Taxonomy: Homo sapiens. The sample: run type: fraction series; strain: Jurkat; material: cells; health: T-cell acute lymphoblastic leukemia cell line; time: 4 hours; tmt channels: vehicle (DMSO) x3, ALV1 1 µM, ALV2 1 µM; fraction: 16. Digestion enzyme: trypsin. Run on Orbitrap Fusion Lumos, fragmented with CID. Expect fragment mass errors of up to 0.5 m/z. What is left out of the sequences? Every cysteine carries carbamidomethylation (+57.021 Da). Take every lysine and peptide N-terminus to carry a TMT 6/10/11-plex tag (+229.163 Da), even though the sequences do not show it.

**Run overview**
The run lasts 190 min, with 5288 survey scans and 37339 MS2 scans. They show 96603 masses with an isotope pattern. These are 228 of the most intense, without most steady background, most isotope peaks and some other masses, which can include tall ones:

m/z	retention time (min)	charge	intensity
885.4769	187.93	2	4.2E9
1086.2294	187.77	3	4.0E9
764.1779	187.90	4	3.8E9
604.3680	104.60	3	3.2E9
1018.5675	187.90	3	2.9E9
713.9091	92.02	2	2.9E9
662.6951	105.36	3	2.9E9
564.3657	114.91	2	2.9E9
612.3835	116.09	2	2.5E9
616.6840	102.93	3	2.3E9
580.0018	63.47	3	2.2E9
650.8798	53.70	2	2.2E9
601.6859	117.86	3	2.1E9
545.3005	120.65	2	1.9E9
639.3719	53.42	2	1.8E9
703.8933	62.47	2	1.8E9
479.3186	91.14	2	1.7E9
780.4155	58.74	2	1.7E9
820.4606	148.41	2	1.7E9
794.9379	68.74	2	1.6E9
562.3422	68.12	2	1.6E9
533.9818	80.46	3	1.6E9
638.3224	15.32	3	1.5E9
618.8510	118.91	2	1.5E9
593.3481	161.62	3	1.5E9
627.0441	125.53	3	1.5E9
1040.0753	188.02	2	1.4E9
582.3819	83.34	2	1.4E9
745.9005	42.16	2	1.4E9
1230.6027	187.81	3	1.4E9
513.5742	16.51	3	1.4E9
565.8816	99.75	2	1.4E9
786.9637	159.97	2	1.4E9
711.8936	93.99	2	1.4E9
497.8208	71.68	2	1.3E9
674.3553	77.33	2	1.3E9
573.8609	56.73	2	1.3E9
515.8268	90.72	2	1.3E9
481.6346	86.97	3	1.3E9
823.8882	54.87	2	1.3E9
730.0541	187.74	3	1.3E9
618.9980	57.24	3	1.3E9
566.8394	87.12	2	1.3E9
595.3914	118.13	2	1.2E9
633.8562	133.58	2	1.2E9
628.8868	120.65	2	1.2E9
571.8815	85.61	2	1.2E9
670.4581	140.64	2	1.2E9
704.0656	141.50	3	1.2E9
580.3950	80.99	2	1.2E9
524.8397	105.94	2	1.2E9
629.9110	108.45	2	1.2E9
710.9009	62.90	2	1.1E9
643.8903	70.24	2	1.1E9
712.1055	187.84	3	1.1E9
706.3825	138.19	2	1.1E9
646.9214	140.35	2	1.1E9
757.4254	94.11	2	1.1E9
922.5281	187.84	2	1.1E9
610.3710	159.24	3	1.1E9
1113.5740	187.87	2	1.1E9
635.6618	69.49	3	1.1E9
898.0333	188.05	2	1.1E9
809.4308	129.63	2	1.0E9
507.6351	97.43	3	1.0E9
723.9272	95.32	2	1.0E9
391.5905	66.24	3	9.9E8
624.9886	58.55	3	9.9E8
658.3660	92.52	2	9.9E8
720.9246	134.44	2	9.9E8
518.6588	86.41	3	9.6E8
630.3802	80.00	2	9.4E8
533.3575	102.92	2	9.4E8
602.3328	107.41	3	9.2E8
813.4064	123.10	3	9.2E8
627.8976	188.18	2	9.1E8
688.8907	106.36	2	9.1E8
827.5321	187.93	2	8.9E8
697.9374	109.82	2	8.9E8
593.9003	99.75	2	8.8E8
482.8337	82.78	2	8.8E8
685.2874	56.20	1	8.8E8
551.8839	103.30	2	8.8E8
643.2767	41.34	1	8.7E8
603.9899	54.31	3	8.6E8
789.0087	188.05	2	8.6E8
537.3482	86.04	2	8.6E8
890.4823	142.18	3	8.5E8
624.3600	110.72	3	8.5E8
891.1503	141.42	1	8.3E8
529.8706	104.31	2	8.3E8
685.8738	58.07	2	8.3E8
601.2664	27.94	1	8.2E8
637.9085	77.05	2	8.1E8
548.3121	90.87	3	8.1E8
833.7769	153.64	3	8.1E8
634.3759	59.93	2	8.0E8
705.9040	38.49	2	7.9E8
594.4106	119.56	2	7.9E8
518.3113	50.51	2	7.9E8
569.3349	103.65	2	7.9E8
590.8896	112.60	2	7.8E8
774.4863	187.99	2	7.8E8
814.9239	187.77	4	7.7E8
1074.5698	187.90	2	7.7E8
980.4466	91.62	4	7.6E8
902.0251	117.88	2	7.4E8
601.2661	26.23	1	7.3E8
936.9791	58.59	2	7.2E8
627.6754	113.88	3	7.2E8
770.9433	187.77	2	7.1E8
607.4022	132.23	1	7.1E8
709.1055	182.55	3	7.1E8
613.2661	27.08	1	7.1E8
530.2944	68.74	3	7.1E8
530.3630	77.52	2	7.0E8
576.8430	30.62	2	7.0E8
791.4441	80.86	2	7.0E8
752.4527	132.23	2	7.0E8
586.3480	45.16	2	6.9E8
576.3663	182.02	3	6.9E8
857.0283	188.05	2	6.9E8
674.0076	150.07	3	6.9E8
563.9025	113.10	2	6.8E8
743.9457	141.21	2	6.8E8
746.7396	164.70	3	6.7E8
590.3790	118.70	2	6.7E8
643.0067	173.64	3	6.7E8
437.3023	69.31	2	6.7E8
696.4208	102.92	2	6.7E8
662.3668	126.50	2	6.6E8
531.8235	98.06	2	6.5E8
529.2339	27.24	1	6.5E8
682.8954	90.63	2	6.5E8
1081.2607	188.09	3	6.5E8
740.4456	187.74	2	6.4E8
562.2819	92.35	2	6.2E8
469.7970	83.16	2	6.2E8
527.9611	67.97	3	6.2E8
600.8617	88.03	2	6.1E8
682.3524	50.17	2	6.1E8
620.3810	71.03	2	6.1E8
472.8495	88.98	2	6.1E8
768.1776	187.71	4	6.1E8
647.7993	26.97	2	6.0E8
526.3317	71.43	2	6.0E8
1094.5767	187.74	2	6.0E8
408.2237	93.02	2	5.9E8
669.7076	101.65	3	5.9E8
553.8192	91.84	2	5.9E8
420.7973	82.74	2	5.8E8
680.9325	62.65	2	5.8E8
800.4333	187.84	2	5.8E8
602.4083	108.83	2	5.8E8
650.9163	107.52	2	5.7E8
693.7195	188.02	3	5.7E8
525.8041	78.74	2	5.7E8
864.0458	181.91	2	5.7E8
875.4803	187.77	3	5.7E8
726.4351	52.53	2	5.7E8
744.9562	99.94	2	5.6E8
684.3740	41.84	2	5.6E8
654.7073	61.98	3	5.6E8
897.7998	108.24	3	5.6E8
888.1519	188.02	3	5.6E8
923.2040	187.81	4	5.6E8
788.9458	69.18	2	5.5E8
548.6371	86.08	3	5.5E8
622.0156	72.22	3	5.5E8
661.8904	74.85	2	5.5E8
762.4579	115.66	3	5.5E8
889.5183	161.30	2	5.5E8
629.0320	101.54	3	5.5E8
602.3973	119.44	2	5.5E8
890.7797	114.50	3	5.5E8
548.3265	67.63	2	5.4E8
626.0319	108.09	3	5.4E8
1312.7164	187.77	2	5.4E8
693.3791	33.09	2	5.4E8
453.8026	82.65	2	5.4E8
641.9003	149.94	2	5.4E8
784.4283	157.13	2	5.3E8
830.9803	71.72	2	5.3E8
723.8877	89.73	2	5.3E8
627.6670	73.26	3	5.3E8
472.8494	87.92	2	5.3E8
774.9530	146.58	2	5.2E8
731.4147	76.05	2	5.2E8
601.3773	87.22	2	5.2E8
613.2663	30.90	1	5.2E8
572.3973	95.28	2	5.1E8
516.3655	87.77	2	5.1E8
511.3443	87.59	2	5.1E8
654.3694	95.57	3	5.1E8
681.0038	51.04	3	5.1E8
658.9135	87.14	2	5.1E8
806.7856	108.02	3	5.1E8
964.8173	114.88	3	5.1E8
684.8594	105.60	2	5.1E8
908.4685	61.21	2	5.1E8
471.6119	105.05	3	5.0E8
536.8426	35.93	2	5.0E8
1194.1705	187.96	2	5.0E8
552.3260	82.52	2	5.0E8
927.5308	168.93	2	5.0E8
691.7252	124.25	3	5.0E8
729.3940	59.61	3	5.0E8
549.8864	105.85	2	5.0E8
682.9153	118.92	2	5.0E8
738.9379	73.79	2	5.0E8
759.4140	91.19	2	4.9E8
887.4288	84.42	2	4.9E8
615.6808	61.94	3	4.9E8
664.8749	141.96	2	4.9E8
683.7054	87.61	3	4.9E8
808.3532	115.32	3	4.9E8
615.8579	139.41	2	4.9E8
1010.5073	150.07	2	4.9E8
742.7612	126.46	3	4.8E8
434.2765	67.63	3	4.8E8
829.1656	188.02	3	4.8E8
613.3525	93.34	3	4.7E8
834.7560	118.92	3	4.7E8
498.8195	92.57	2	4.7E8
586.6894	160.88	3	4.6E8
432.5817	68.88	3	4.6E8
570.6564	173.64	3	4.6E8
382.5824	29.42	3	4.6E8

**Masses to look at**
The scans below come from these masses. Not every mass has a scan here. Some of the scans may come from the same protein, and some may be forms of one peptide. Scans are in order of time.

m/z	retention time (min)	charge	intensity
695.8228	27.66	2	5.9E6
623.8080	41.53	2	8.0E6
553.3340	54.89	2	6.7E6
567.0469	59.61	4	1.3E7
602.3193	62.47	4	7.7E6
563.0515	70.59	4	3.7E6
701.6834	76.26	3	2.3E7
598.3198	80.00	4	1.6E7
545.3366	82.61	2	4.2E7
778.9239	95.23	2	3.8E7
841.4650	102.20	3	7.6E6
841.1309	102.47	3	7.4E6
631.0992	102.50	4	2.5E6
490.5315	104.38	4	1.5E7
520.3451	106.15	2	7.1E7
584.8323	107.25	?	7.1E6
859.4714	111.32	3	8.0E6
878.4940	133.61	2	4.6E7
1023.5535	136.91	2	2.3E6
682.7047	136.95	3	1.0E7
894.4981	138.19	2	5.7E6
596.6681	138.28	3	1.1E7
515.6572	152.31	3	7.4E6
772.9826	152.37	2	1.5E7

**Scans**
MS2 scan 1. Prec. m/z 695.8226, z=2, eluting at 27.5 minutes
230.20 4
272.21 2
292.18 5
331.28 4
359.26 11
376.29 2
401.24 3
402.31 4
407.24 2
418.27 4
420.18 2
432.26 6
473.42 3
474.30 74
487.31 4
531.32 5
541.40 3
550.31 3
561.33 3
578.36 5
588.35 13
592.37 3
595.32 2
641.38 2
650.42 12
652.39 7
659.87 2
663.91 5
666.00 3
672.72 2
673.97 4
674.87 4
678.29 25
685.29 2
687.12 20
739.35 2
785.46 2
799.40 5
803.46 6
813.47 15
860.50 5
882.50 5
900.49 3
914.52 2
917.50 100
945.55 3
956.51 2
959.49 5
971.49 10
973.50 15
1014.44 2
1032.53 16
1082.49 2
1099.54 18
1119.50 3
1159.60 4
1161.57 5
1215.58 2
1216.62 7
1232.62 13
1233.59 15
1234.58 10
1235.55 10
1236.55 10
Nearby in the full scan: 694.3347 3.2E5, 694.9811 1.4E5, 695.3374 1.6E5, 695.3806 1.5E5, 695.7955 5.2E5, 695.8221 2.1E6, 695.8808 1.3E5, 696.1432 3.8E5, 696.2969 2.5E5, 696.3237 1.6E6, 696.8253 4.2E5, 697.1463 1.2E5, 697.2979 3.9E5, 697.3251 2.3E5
Annotation:
mz,ion
418.27,y3+
578.36,y4+
803.46,y6+
402.31,y6++
860.50,y7+
917.50,y8+
1032.53,y9+
359.26,b1+
474.30,b2+
531.32,b3+
588.35,b4+
813.47,b6+
973.50,b7+
1159.60,b8+
1216.62,b9+
401.24,y3-NH3+
561.33,y4-NH3+
900.49,y8-NH3+
1014.44,y9-H2O+
956.51,b7-NH3+
331.28,a1+
945.55,a7+
687.12,p-H2O++
Putative peptide: EDGGPQCWGR
Assignment confidence: 0.99
Alternative assignments: -

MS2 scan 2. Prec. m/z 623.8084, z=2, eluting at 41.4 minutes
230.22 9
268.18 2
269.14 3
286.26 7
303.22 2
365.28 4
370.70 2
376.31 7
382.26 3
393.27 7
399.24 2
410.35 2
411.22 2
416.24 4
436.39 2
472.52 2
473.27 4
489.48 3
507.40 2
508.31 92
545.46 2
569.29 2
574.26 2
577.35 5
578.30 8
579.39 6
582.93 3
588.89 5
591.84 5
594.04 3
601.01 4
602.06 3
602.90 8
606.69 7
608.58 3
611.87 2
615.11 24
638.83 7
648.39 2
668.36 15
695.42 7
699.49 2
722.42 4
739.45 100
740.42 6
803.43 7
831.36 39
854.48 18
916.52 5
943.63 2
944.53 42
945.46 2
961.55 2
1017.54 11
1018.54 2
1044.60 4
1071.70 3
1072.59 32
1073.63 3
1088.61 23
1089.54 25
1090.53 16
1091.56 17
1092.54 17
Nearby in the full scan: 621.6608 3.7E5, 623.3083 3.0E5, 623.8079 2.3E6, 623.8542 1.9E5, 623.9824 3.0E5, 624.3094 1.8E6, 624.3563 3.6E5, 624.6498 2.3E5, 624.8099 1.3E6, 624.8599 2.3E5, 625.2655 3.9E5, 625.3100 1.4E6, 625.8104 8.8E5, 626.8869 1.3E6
Annotation:
mz,ion
303.22,y2+
416.24,y3+
739.45,y5+
854.48,y6+
393.27,b1+
508.31,b2+
668.36,b3+
831.36,b4+
944.53,b5+
1072.59,b6+
286.26,y2-NH3+
722.42,y5-NH3+
365.28,a1+
803.43,a4+
916.52,a5+
1044.60,a6+
615.11,p-H2O++
740.42,y5+ isotope
945.46,b5+ isotope
1073.63,b6+ isotope
Putative peptide: YDCYLQR
Assignment confidence: 0.99
Alternative assignments: -

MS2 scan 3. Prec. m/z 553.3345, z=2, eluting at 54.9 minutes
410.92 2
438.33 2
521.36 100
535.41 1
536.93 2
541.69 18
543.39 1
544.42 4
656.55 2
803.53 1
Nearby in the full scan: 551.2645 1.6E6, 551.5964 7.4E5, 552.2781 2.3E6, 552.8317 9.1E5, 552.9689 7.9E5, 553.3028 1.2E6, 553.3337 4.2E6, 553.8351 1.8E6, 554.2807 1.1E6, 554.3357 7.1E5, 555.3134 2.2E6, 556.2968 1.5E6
Annotation:
mz,ion
656.55,b4+
803.53,b5+
544.42,p-H2O++
Putative peptide: SLLLM[Oxidation]QR
Assignment confidence: 0.90
Alternative assignments: -

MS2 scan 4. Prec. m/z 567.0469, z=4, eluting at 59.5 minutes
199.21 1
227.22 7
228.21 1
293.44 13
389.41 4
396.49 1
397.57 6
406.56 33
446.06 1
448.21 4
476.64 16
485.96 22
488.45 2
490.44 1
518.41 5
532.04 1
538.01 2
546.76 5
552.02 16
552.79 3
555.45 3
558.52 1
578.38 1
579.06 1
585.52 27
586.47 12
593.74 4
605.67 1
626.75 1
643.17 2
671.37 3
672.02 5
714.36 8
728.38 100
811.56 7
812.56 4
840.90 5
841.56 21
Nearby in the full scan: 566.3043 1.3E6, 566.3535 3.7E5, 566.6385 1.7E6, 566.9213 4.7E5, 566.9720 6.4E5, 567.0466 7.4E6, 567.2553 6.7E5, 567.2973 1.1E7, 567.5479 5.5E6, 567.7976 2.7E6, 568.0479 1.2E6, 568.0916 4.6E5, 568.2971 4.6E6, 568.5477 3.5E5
Annotation:
mz,ion
389.41,y3+
488.45,y4+
585.52,y5+
293.44,y5++
811.56,y7+
406.56,y7++
671.37,b9++
485.96,b10+++
840.90,b12++
586.47,y5+ isotope
812.56,y7+ isotope
Putative peptide: YTCHVQHEGLPEPVTLR
Assignment confidence: 0.99
Alternative assignments: -

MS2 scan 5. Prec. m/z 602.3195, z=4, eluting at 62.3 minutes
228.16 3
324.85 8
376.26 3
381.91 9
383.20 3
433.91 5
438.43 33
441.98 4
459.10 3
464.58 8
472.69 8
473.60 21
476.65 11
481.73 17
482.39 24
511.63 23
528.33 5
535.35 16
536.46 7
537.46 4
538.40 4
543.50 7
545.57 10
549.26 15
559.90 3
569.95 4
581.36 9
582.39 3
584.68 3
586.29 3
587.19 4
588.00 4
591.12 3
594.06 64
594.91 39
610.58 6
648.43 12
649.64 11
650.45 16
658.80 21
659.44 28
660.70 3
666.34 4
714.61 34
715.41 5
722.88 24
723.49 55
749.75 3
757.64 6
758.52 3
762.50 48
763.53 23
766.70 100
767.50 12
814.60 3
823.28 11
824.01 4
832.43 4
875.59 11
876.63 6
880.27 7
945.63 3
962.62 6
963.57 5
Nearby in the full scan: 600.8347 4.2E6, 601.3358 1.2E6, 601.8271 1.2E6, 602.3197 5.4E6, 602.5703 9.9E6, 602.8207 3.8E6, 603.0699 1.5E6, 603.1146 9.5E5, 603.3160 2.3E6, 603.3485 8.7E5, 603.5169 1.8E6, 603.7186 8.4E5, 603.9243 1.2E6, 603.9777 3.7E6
Annotation:
mz,ion
383.20,y3+
714.61,y6+
594.06,y11++
722.88,y13++
766.70,y14++
511.63,y14+++
823.28,y15++
535.35,b3+
648.43,b4+
324.85,b4++
762.50,b5+
381.91,b5++
875.59,b6+
438.43,b6++
962.62,b7+
228.16,y2-H2O+
945.63,b7-NH3+
658.80,y12++ or b10++
536.46,b3+ isotope
715.41,y6+ isotope
763.53,b5+ isotope
876.63,b6+ isotope
Putative peptide: AAYLNLSQEPAHPAM[Oxidation]ALHAR
Assignment confidence: 0.99
Alternative assignments: -

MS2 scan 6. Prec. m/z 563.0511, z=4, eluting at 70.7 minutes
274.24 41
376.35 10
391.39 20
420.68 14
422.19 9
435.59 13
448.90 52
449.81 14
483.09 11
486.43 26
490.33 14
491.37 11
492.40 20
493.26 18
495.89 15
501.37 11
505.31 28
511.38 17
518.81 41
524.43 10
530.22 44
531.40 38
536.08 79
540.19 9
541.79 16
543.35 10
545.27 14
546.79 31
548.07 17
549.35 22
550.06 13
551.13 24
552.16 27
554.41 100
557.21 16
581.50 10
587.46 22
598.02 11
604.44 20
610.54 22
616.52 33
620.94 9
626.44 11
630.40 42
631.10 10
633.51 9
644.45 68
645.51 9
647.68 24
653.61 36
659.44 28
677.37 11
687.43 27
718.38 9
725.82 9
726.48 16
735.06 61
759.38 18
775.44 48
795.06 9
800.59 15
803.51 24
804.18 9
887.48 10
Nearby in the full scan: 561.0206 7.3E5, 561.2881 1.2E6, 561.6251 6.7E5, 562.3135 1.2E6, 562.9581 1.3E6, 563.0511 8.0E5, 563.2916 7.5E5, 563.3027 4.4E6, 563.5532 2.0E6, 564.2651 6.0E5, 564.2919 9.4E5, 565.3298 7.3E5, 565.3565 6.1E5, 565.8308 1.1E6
Annotation:
mz,ion
274.24,y2+
490.33,y4+
604.44,y5+
718.38,y6+
775.44,y7+
495.89,y9++
620.94,y11++
677.37,y12++
735.06,y13++
803.51,y14++
536.08,y14+++
644.45,b4+
391.39,b5++
448.90,b6++
630.40,b9++
626.44,b4-H2O+
616.52,b15+++ or a4+
645.51,b4+ isotope
Putative peptide: ISTIHDILHSQGNNSEVR
Assignment confidence: 0.99
Alternative assignments: -

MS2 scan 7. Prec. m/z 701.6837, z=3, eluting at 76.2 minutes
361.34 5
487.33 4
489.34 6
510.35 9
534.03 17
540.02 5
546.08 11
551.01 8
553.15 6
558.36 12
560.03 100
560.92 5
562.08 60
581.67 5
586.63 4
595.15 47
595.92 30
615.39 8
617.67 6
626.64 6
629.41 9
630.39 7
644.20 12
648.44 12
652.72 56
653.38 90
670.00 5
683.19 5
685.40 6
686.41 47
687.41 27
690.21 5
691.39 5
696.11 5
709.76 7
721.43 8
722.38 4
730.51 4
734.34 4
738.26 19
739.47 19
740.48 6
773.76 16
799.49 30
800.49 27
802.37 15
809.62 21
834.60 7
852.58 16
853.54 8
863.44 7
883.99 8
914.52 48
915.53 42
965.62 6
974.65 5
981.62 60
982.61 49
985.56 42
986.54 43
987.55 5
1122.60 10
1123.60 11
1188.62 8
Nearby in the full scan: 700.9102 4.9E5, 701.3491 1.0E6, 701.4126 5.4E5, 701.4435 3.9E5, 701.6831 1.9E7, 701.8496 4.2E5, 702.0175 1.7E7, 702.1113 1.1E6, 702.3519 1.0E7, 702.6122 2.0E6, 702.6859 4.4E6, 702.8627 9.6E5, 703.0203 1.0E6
Annotation:
mz,ion
558.36,y4+
629.41,y5+
686.41,y6+
799.49,y7+
914.52,y8+
985.56,y9+
1122.60,y10+
562.08,y10++
489.34,b3+
852.58,b6+
981.62,b7+
560.03,b8++
595.15,b9++
652.72,b10++
738.26,b12++
773.76,b13++
802.37,b14++
721.43,b5-H2O+
551.01,b8-H2O++
687.41,y6+ isotope
722.38,b5-H2O+ isotope
853.54,b6+ isotope
Putative peptide: TSAYSLEHADLGAGYYR
Assignment confidence: 0.99
Alternative assignments: -

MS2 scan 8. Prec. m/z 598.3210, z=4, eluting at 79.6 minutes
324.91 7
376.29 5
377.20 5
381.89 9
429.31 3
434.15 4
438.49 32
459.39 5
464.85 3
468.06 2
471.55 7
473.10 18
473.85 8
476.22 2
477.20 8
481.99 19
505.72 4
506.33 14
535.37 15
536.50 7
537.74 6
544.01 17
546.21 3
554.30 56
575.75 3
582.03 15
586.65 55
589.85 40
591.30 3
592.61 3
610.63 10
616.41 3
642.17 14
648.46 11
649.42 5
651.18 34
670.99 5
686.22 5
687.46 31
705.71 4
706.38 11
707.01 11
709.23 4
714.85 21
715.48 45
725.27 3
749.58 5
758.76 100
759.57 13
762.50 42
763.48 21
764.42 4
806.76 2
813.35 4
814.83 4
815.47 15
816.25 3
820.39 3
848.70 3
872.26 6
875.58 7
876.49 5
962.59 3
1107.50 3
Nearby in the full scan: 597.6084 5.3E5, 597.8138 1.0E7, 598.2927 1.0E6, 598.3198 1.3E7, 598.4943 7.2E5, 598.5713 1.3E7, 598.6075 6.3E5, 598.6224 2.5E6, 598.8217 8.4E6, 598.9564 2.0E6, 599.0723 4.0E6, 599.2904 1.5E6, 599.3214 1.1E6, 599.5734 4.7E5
Relative to scan 5, this peptide measures about 15.99 Da lighter. Shared peaks include that scan's b3+, b4+, b5+, b5++, b6+, b6++ and b7+. Shifted by that mass, divided by the ion's charge: that scan's y13++ to 714.85, y14++ to 758.76, y14+++ to 506.33.
Annotation:
mz,ion
586.65,y11++
651.18,y12++
714.85,y13++
477.20,y13+++
758.76,y14++
506.33,y14+++
544.01,y15+++
872.26,y16++
582.03,y16+++
535.37,b3+
648.46,b4+
762.50,b5+
381.89,b5++
875.58,b6+
438.49,b6++
962.59,b7+
481.99,b7++
610.63,b9++
649.42,b4+ isotope
763.48,b5+ isotope
876.49,b6+ isotope
Putative peptide: AAYLNLSQEPAHPAMALHAR
Assignment confidence: 0.99
Alternative assignments: -

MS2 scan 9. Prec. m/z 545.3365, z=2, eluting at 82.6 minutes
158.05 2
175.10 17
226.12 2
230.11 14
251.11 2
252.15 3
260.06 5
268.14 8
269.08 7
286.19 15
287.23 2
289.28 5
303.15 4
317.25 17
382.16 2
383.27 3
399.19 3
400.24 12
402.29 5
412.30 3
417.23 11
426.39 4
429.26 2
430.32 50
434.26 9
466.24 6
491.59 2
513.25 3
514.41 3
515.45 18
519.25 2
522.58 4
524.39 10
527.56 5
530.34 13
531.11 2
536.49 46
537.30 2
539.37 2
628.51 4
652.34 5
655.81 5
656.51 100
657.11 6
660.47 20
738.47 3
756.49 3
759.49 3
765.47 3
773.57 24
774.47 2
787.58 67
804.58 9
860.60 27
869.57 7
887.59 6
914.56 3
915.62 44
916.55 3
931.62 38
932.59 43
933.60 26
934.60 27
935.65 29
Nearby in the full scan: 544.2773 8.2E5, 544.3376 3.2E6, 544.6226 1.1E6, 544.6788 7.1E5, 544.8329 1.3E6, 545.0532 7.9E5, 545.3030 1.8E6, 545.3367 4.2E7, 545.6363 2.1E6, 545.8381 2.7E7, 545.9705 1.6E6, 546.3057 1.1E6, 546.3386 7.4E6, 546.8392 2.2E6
Annotation:
mz,ion
175.10,y1+
303.15,y2+
434.26,y3+
660.47,y5+
773.57,y6+
317.25,b1+
430.32,b2+
656.51,b4+
787.58,b5+
915.62,b6+
158.05,y1-NH3+
286.19,y2-NH3+
417.23,y3-NH3+
530.34,y4-NH3+
756.49,y6-NH3+
412.30,b2-H2O+
289.28,a1+
402.29,a2+
515.45,a3+
628.51,a4+
887.59,a6+
536.49,p-H2O++
774.47,y6+ isotope
916.55,b6+ isotope
Putative peptide: SLLLMQR
Assignment confidence: 0.95
Alternative assignments: -

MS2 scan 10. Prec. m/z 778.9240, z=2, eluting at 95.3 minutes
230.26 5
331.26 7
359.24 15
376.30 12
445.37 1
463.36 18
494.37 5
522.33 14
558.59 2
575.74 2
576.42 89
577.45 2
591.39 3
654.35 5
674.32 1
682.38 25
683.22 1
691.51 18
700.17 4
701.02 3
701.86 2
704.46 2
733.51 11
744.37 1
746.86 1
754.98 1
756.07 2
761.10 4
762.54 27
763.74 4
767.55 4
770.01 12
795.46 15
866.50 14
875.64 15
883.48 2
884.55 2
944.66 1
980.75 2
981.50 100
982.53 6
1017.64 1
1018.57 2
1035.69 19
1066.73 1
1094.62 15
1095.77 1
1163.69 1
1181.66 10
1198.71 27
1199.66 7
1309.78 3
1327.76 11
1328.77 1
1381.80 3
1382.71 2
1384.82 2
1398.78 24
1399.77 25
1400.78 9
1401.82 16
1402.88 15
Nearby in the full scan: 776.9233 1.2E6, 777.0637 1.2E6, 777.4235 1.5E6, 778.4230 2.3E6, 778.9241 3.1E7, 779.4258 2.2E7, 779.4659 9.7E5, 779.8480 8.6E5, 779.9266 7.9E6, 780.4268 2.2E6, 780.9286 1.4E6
Annotation:
mz,ion
376.30,y1+
463.36,y2+
576.42,y3+
691.51,y4+
762.54,y5+
875.64,y6+
1035.69,y7+
1198.71,y8+
359.24,b1+
522.33,b2+
682.38,b3+
795.46,b4+
866.50,b5+
981.50,b6+
1094.62,b7+
1181.66,b8+
1017.64,y7-H2O+
331.26,a1+
494.37,a2+
654.35,a3+
767.55,a4+
770.01,p-H2O++
577.45,y3+ isotope
683.22,b3+ isotope
982.53,b6+ isotope
1095.77,b7+ isotope
1199.66,y8+ isotope
Putative peptide: EYCIADLSK
Assignment confidence: 0.99
Alternative assignments: -

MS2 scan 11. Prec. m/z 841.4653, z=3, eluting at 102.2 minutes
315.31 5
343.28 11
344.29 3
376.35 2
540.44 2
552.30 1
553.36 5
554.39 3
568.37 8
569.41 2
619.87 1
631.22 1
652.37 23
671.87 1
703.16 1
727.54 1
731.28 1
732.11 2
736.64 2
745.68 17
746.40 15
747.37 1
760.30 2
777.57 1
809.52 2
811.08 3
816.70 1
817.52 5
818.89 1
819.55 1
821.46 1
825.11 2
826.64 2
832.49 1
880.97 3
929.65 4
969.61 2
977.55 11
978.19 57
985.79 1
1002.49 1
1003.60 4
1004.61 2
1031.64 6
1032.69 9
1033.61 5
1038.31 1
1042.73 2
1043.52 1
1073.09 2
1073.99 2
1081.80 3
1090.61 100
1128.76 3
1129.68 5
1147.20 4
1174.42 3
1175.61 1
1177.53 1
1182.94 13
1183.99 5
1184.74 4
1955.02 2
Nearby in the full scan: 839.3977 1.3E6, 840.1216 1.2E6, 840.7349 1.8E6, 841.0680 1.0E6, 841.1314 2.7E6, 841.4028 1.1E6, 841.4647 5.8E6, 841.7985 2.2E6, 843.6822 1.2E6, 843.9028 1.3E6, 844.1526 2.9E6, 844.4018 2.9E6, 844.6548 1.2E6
Annotation:
mz,ion
376.35,y1+
746.40,y4+
1003.60,y6+
977.55,y17++
652.37,y17+++
343.28,b1+
568.37,b3+
315.31,a1+
1032.69,a9+ or y18-H2O++
569.41,b3+ isotope
747.37,y4+ isotope
1004.61,y6+ isotope
Putative peptide: LPQPPGAAVGGSTRPCPSWK at M+1
Assignment confidence: 0.98
Alternative assignments: -

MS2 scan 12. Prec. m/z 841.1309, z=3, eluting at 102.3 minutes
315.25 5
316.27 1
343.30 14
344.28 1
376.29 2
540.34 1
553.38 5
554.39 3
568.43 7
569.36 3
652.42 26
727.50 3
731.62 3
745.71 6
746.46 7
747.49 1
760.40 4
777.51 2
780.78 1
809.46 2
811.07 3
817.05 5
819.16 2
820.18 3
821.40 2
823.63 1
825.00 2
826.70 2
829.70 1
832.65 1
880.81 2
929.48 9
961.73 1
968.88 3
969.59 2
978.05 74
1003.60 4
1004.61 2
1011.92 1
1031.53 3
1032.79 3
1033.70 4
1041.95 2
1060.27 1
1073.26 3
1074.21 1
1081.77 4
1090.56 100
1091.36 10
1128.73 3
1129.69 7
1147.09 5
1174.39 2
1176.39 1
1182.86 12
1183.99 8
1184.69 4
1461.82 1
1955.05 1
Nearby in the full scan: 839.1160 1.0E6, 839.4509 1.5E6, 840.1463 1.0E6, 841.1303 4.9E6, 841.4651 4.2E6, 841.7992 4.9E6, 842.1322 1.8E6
Annotation:
mz,ion
376.29,y1+
746.46,y4+
1003.60,y6+
1461.82,y11+
731.62,y11++
880.81,y15++
929.48,y16++
652.42,y17+++
1041.95,y18++
1090.56,y19++
343.30,b1+
568.43,b3+
315.25,a1+
569.36,b3+ isotope
747.49,y4+ isotope
1004.61,y6+ isotope
Putative peptide: LPQPPGAAVGGSTRPCPSWK
Assignment confidence: 0.99
Alternative assignments: -

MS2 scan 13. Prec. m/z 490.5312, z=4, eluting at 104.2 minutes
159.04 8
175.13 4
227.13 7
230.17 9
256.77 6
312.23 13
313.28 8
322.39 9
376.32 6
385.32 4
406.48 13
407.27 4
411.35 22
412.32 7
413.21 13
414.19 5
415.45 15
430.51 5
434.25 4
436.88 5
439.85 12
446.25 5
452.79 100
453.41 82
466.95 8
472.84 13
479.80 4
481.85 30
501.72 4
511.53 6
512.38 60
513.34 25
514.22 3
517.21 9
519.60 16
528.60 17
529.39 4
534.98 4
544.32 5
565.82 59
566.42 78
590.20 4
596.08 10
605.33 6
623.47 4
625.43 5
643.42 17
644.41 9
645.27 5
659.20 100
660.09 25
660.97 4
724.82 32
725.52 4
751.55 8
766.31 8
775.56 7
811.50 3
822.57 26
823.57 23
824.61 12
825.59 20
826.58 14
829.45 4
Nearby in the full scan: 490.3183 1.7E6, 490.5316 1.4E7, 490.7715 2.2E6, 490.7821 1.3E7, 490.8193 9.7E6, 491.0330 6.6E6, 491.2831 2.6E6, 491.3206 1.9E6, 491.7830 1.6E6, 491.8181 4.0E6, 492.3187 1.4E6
Annotation:
mz,ion
175.13,y1+
312.23,y2+
411.35,y3+
512.38,y4+
643.42,y5+
322.39,y5++
829.45,y6+
415.45,y6++
479.80,y7++
434.25,b2+
452.79,b4++
565.82,b6++
659.20,b7++
724.82,b8++
596.08,b11+++
625.43,y5-H2O+
406.48,a2+ or y6-H2O++
528.60,y8++ or y11+++
159.04,Imm-W
412.32,y3+ isotope
513.34,y4+ isotope
Putative peptide: FGIKPEWMTVHR
Assignment confidence: 0.99
Alternative assignments: -

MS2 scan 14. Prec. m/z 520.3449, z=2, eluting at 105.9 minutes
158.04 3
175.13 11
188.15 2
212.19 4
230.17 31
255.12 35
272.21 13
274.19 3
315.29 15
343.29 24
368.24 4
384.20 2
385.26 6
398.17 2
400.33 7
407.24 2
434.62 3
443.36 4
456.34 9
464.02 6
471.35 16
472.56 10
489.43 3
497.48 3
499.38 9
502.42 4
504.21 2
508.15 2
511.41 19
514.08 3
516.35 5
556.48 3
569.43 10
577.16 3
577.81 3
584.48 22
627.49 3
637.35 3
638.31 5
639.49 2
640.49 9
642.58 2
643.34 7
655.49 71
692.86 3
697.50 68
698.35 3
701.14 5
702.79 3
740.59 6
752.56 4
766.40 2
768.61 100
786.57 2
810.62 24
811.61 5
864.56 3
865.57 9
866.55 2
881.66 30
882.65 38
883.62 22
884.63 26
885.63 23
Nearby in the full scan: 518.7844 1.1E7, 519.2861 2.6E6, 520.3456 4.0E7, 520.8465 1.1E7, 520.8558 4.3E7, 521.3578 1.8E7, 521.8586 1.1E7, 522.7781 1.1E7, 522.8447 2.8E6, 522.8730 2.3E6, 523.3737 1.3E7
Annotation:
mz,ion
175.13,y1+
272.21,y2+
385.26,y3+
456.34,y4+
569.43,y5+
640.49,y6+
697.50,y7+
343.29,b1+
400.33,b2+
471.35,b3+
584.48,b4+
655.49,b5+
768.61,b6+
865.57,b7+
368.24,y3-NH3+
315.29,a1+
443.36,a3+
556.48,a4+
627.49,a5+
740.59,a6+
511.41,p-H2O++
698.35,y7+ isotope
866.55,b7+ isotope
Putative peptide: LGALALPR
Assignment confidence: 0.99
Alternative assignments: -

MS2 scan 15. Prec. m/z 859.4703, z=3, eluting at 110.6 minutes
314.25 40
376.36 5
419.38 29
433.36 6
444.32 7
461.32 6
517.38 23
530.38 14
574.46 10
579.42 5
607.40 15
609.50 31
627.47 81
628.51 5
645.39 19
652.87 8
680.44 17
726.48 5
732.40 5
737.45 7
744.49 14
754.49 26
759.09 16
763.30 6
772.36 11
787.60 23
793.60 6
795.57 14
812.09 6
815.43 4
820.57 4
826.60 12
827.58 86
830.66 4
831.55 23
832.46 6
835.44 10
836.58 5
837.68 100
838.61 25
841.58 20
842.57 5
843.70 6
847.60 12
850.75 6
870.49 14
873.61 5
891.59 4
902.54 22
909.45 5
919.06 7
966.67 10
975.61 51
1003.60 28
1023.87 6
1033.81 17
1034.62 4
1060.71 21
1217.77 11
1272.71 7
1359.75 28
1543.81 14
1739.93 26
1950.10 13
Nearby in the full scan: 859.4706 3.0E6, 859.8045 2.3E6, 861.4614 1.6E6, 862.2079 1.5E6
Annotation:
mz,ion
376.36,y1+
433.36,y2+
530.38,y3+
627.47,y4+
314.25,y4++
837.68,y6+
419.38,y6++
1033.81,y8+
517.38,y8++
1217.77,y10+
652.87,y11++
759.09,y13++
787.60,y14++
873.61,y16++
574.46,b4+
645.39,b5+
732.40,b6+
831.55,b7+
902.54,b8+
1003.60,b9+
1060.71,b10+
579.42,b11++
1272.71,b12+
1359.75,b13+
680.44,b13++
1543.81,b15+
772.36,b15++
1739.93,b17+
870.49,b17++
919.06,b18++
1950.10,b19+
975.61,b19++
820.57,y6-NH3+
812.09,b16-H2O++
609.50,y4-H2O+ or y10++
966.67,y18++ or b19-H2O++
628.51,y4+ isotope
832.46,b7+ isotope
838.61,y6+ isotope
1034.62,y8+ isotope
Putative peptide: EGGTASVATGPDSPSPVPLPPGK
Assignment confidence: 0.99
Alternative assignments: -

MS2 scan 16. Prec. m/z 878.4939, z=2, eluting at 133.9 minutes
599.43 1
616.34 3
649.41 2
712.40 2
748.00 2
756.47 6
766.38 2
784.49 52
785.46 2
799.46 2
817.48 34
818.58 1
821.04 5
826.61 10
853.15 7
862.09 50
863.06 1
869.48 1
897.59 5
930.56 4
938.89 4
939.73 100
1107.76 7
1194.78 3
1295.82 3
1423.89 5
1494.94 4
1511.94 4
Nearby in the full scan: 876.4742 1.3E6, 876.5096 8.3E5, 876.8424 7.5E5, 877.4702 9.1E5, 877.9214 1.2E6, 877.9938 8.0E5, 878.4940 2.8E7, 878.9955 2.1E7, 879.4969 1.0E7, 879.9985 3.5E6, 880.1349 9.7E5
Annotation: nothing assigned
Putative peptide: unassigned

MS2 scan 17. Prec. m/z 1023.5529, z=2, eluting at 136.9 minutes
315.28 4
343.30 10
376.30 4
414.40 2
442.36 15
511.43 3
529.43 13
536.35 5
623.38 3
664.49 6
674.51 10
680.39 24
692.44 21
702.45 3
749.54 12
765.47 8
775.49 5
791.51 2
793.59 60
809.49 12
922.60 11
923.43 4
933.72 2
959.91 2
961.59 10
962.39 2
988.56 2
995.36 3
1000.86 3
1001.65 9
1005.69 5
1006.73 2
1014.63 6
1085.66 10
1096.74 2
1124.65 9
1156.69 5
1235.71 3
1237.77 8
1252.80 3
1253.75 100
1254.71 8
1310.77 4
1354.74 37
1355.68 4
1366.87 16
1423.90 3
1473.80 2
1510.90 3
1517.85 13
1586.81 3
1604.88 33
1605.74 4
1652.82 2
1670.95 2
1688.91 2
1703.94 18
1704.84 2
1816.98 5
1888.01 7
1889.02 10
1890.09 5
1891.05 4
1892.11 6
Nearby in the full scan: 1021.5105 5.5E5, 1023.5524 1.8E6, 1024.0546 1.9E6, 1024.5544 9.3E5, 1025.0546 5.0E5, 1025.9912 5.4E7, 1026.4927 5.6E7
Annotation:
mz,ion
376.30,y1+
536.35,y2+
623.38,y3+
680.39,y4+
809.49,y5+
922.60,y6+
1085.66,y7+
1156.69,y8+
1253.75,y9+
1354.74,y10+
1517.85,y11+
1604.88,y12+
1703.94,y13+
343.30,b1+
442.36,b2+
529.43,b3+
692.44,b4+
793.59,b5+
961.59,b7+
1124.65,b8+
1237.77,b9+
1366.87,b10+
1423.90,b11+
1510.90,b12+
1670.95,b13+
791.51,y5-H2O+
1235.71,y9-H2O+
1586.81,y12-H2O+
511.43,b3-H2O+
674.51,b4-H2O+
775.49,b5-H2O+
1652.82,b13-H2O+
315.28,a1+
414.40,a2+
664.49,a4+
765.47,a5+
933.72,a7+
1096.74,a8+
1014.63,p-H2O++
923.43,y6+ isotope
1254.71,y9+ isotope
1355.68,y10+ isotope
1605.74,y12+ isotope
1704.84,y13+ isotope
Putative peptide: LVSYTPAYLEGSCK
Assignment confidence: 0.99
Alternative assignments: -

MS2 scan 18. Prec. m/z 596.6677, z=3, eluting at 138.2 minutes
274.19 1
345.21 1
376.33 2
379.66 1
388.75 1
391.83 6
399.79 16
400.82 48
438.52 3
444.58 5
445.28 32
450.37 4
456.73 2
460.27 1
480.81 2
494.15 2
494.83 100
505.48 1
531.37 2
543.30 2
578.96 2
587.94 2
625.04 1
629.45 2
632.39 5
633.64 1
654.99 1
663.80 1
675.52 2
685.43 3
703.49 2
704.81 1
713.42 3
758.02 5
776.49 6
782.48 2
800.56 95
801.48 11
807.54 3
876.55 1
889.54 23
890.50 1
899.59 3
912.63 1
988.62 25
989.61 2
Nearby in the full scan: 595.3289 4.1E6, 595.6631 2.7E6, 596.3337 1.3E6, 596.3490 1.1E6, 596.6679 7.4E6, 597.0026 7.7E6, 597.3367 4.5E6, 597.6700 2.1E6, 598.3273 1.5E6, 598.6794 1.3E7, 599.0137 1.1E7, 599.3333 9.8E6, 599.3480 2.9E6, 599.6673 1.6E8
Annotation:
mz,ion
531.37,y5+
632.39,y6+
703.49,y7+
800.56,y8+
400.82,y8++
899.59,y9+
450.37,y9++
776.49,b5+
889.54,b6+
445.28,b6++
988.62,b7+
494.83,b7++
543.30,b8++
758.02,b13++
807.54,b14++
685.43,y7-H2O+
391.83,y8-H2O++
713.42,b12-H2O++
801.48,y8+ isotope
890.50,b6+ isotope
989.61,b7+ isotope
Putative peptide: ADLSCLVPATSVAVR
Assignment confidence: 0.99
Alternative assignments: -

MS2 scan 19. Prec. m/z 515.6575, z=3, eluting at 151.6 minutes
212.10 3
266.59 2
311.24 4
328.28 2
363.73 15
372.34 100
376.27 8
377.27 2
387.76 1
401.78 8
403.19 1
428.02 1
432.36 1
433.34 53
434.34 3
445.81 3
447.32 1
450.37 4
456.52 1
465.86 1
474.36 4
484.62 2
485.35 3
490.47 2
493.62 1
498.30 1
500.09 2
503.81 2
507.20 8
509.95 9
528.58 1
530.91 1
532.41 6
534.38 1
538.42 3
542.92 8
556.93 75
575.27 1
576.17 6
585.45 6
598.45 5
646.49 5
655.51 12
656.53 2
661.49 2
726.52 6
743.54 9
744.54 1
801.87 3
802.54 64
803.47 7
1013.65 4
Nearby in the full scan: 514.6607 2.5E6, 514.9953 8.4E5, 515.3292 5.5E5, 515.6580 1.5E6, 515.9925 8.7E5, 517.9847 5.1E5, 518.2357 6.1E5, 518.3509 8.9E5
Annotation:
mz,ion
376.27,y1+
433.34,y2+
532.41,y3+
646.49,y4+
743.54,y5+
372.34,y5++
445.81,y6++
474.36,y7++
485.35,b3+
598.45,b4+
655.51,b5+
328.28,b5++
802.54,b6+
401.78,b6++
450.37,b7++
1013.65,b8+
556.93,b9++
585.45,b10++
726.52,y5-NH3+
509.95,p-H2O+++
377.27,y1+ isotope
434.34,y2+ isotope
656.53,b5+ isotope
744.54,y5+ isotope
803.47,b6+ isotope
Putative peptide: VGVIGFPNVGK
Assignment confidence: 0.99
Alternative assignments: -

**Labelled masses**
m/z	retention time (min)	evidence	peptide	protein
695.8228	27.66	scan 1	EDGGPQCWGR	FAM98C
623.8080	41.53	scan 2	YDCYLQR	FBXO5
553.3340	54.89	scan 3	SLLLM[Oxidation]QR	SAMD1 (or a close relative)
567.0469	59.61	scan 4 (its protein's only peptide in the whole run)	YTCHVQHEGLPEPVTLR	HLA-E (rests on one peptide)
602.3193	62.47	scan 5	AAYLNLSQEPAHPAM[Oxidation]ALHAR	CHD3
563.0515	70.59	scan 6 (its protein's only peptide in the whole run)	ISTIHDILHSQGNNSEVR	POC5 (rests on one peptide)
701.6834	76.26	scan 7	TSAYSLEHADLGAGYYR	SIPA1
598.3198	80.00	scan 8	AAYLNLSQEPAHPAMALHAR	CHD3
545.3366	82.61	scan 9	SLLLMQR	SAMD1 (or a close relative)
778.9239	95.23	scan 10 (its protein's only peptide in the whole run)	EYCIADLSK	FRA10AC1 (rests on one peptide)
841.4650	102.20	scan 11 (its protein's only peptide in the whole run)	LPQPPGAAVGGSTRPCPSWK at M+1	POLM (rests on one peptide)
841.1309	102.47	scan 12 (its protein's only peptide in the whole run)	LPQPPGAAVGGSTRPCPSWK	POLM (rests on one peptide)
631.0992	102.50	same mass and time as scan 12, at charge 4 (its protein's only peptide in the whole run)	LPQPPGAAVGGSTRPCPSWK	POLM (rests on one peptide)
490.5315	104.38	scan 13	FGIKPEWMTVHR	CHD3
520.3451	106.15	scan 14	LGALALPR	SAMD1
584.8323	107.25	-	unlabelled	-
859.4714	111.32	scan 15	EGGTASVATGPDSPSPVPLPPGK	SAMD1
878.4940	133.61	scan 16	unlabelled	-
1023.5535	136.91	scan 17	LVSYTPAYLEGSCK	FBXO5
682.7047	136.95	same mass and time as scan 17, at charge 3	LVSYTPAYLEGSCK	FBXO5
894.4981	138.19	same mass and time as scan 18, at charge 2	ADLSCLVPATSVAVR	FAM98C
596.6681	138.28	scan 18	ADLSCLVPATSVAVR	FAM98C
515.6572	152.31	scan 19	VGVIGFPNVGK	GNL3
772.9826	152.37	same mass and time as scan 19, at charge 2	VGVIGFPNVGK	GNL3

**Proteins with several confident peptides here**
- Scans 1 and 18: 2 peptides of Protein FAM98C (FAM98C, Q17RN3). These scans cover residues 283-297 and 334-343 of its 349 residues.
- Scans 2 and 17: 2 peptides of F-box only protein 5 (FBXO5, Q9UKT4). These scans cover residues 71-84 and 387-393 of its 447 residues.
- Scans 3, 9, 14 and 15: 3 peptides of Sterile alpha motif domain-containing protein 1 (SAMD1, Q6SPF0). These scans cover residues 292-299, 413-435 and 492-498 of its 538 residues. 1 of the peptides could also come from a close relative.
- Scans 5, 8 and 13: 2 peptides of Chromodomain-helicase-DNA-binding protein 3 (CHD3, Q12873). These scans cover residues 624-635 and 1813-1832 of its 2000 residues.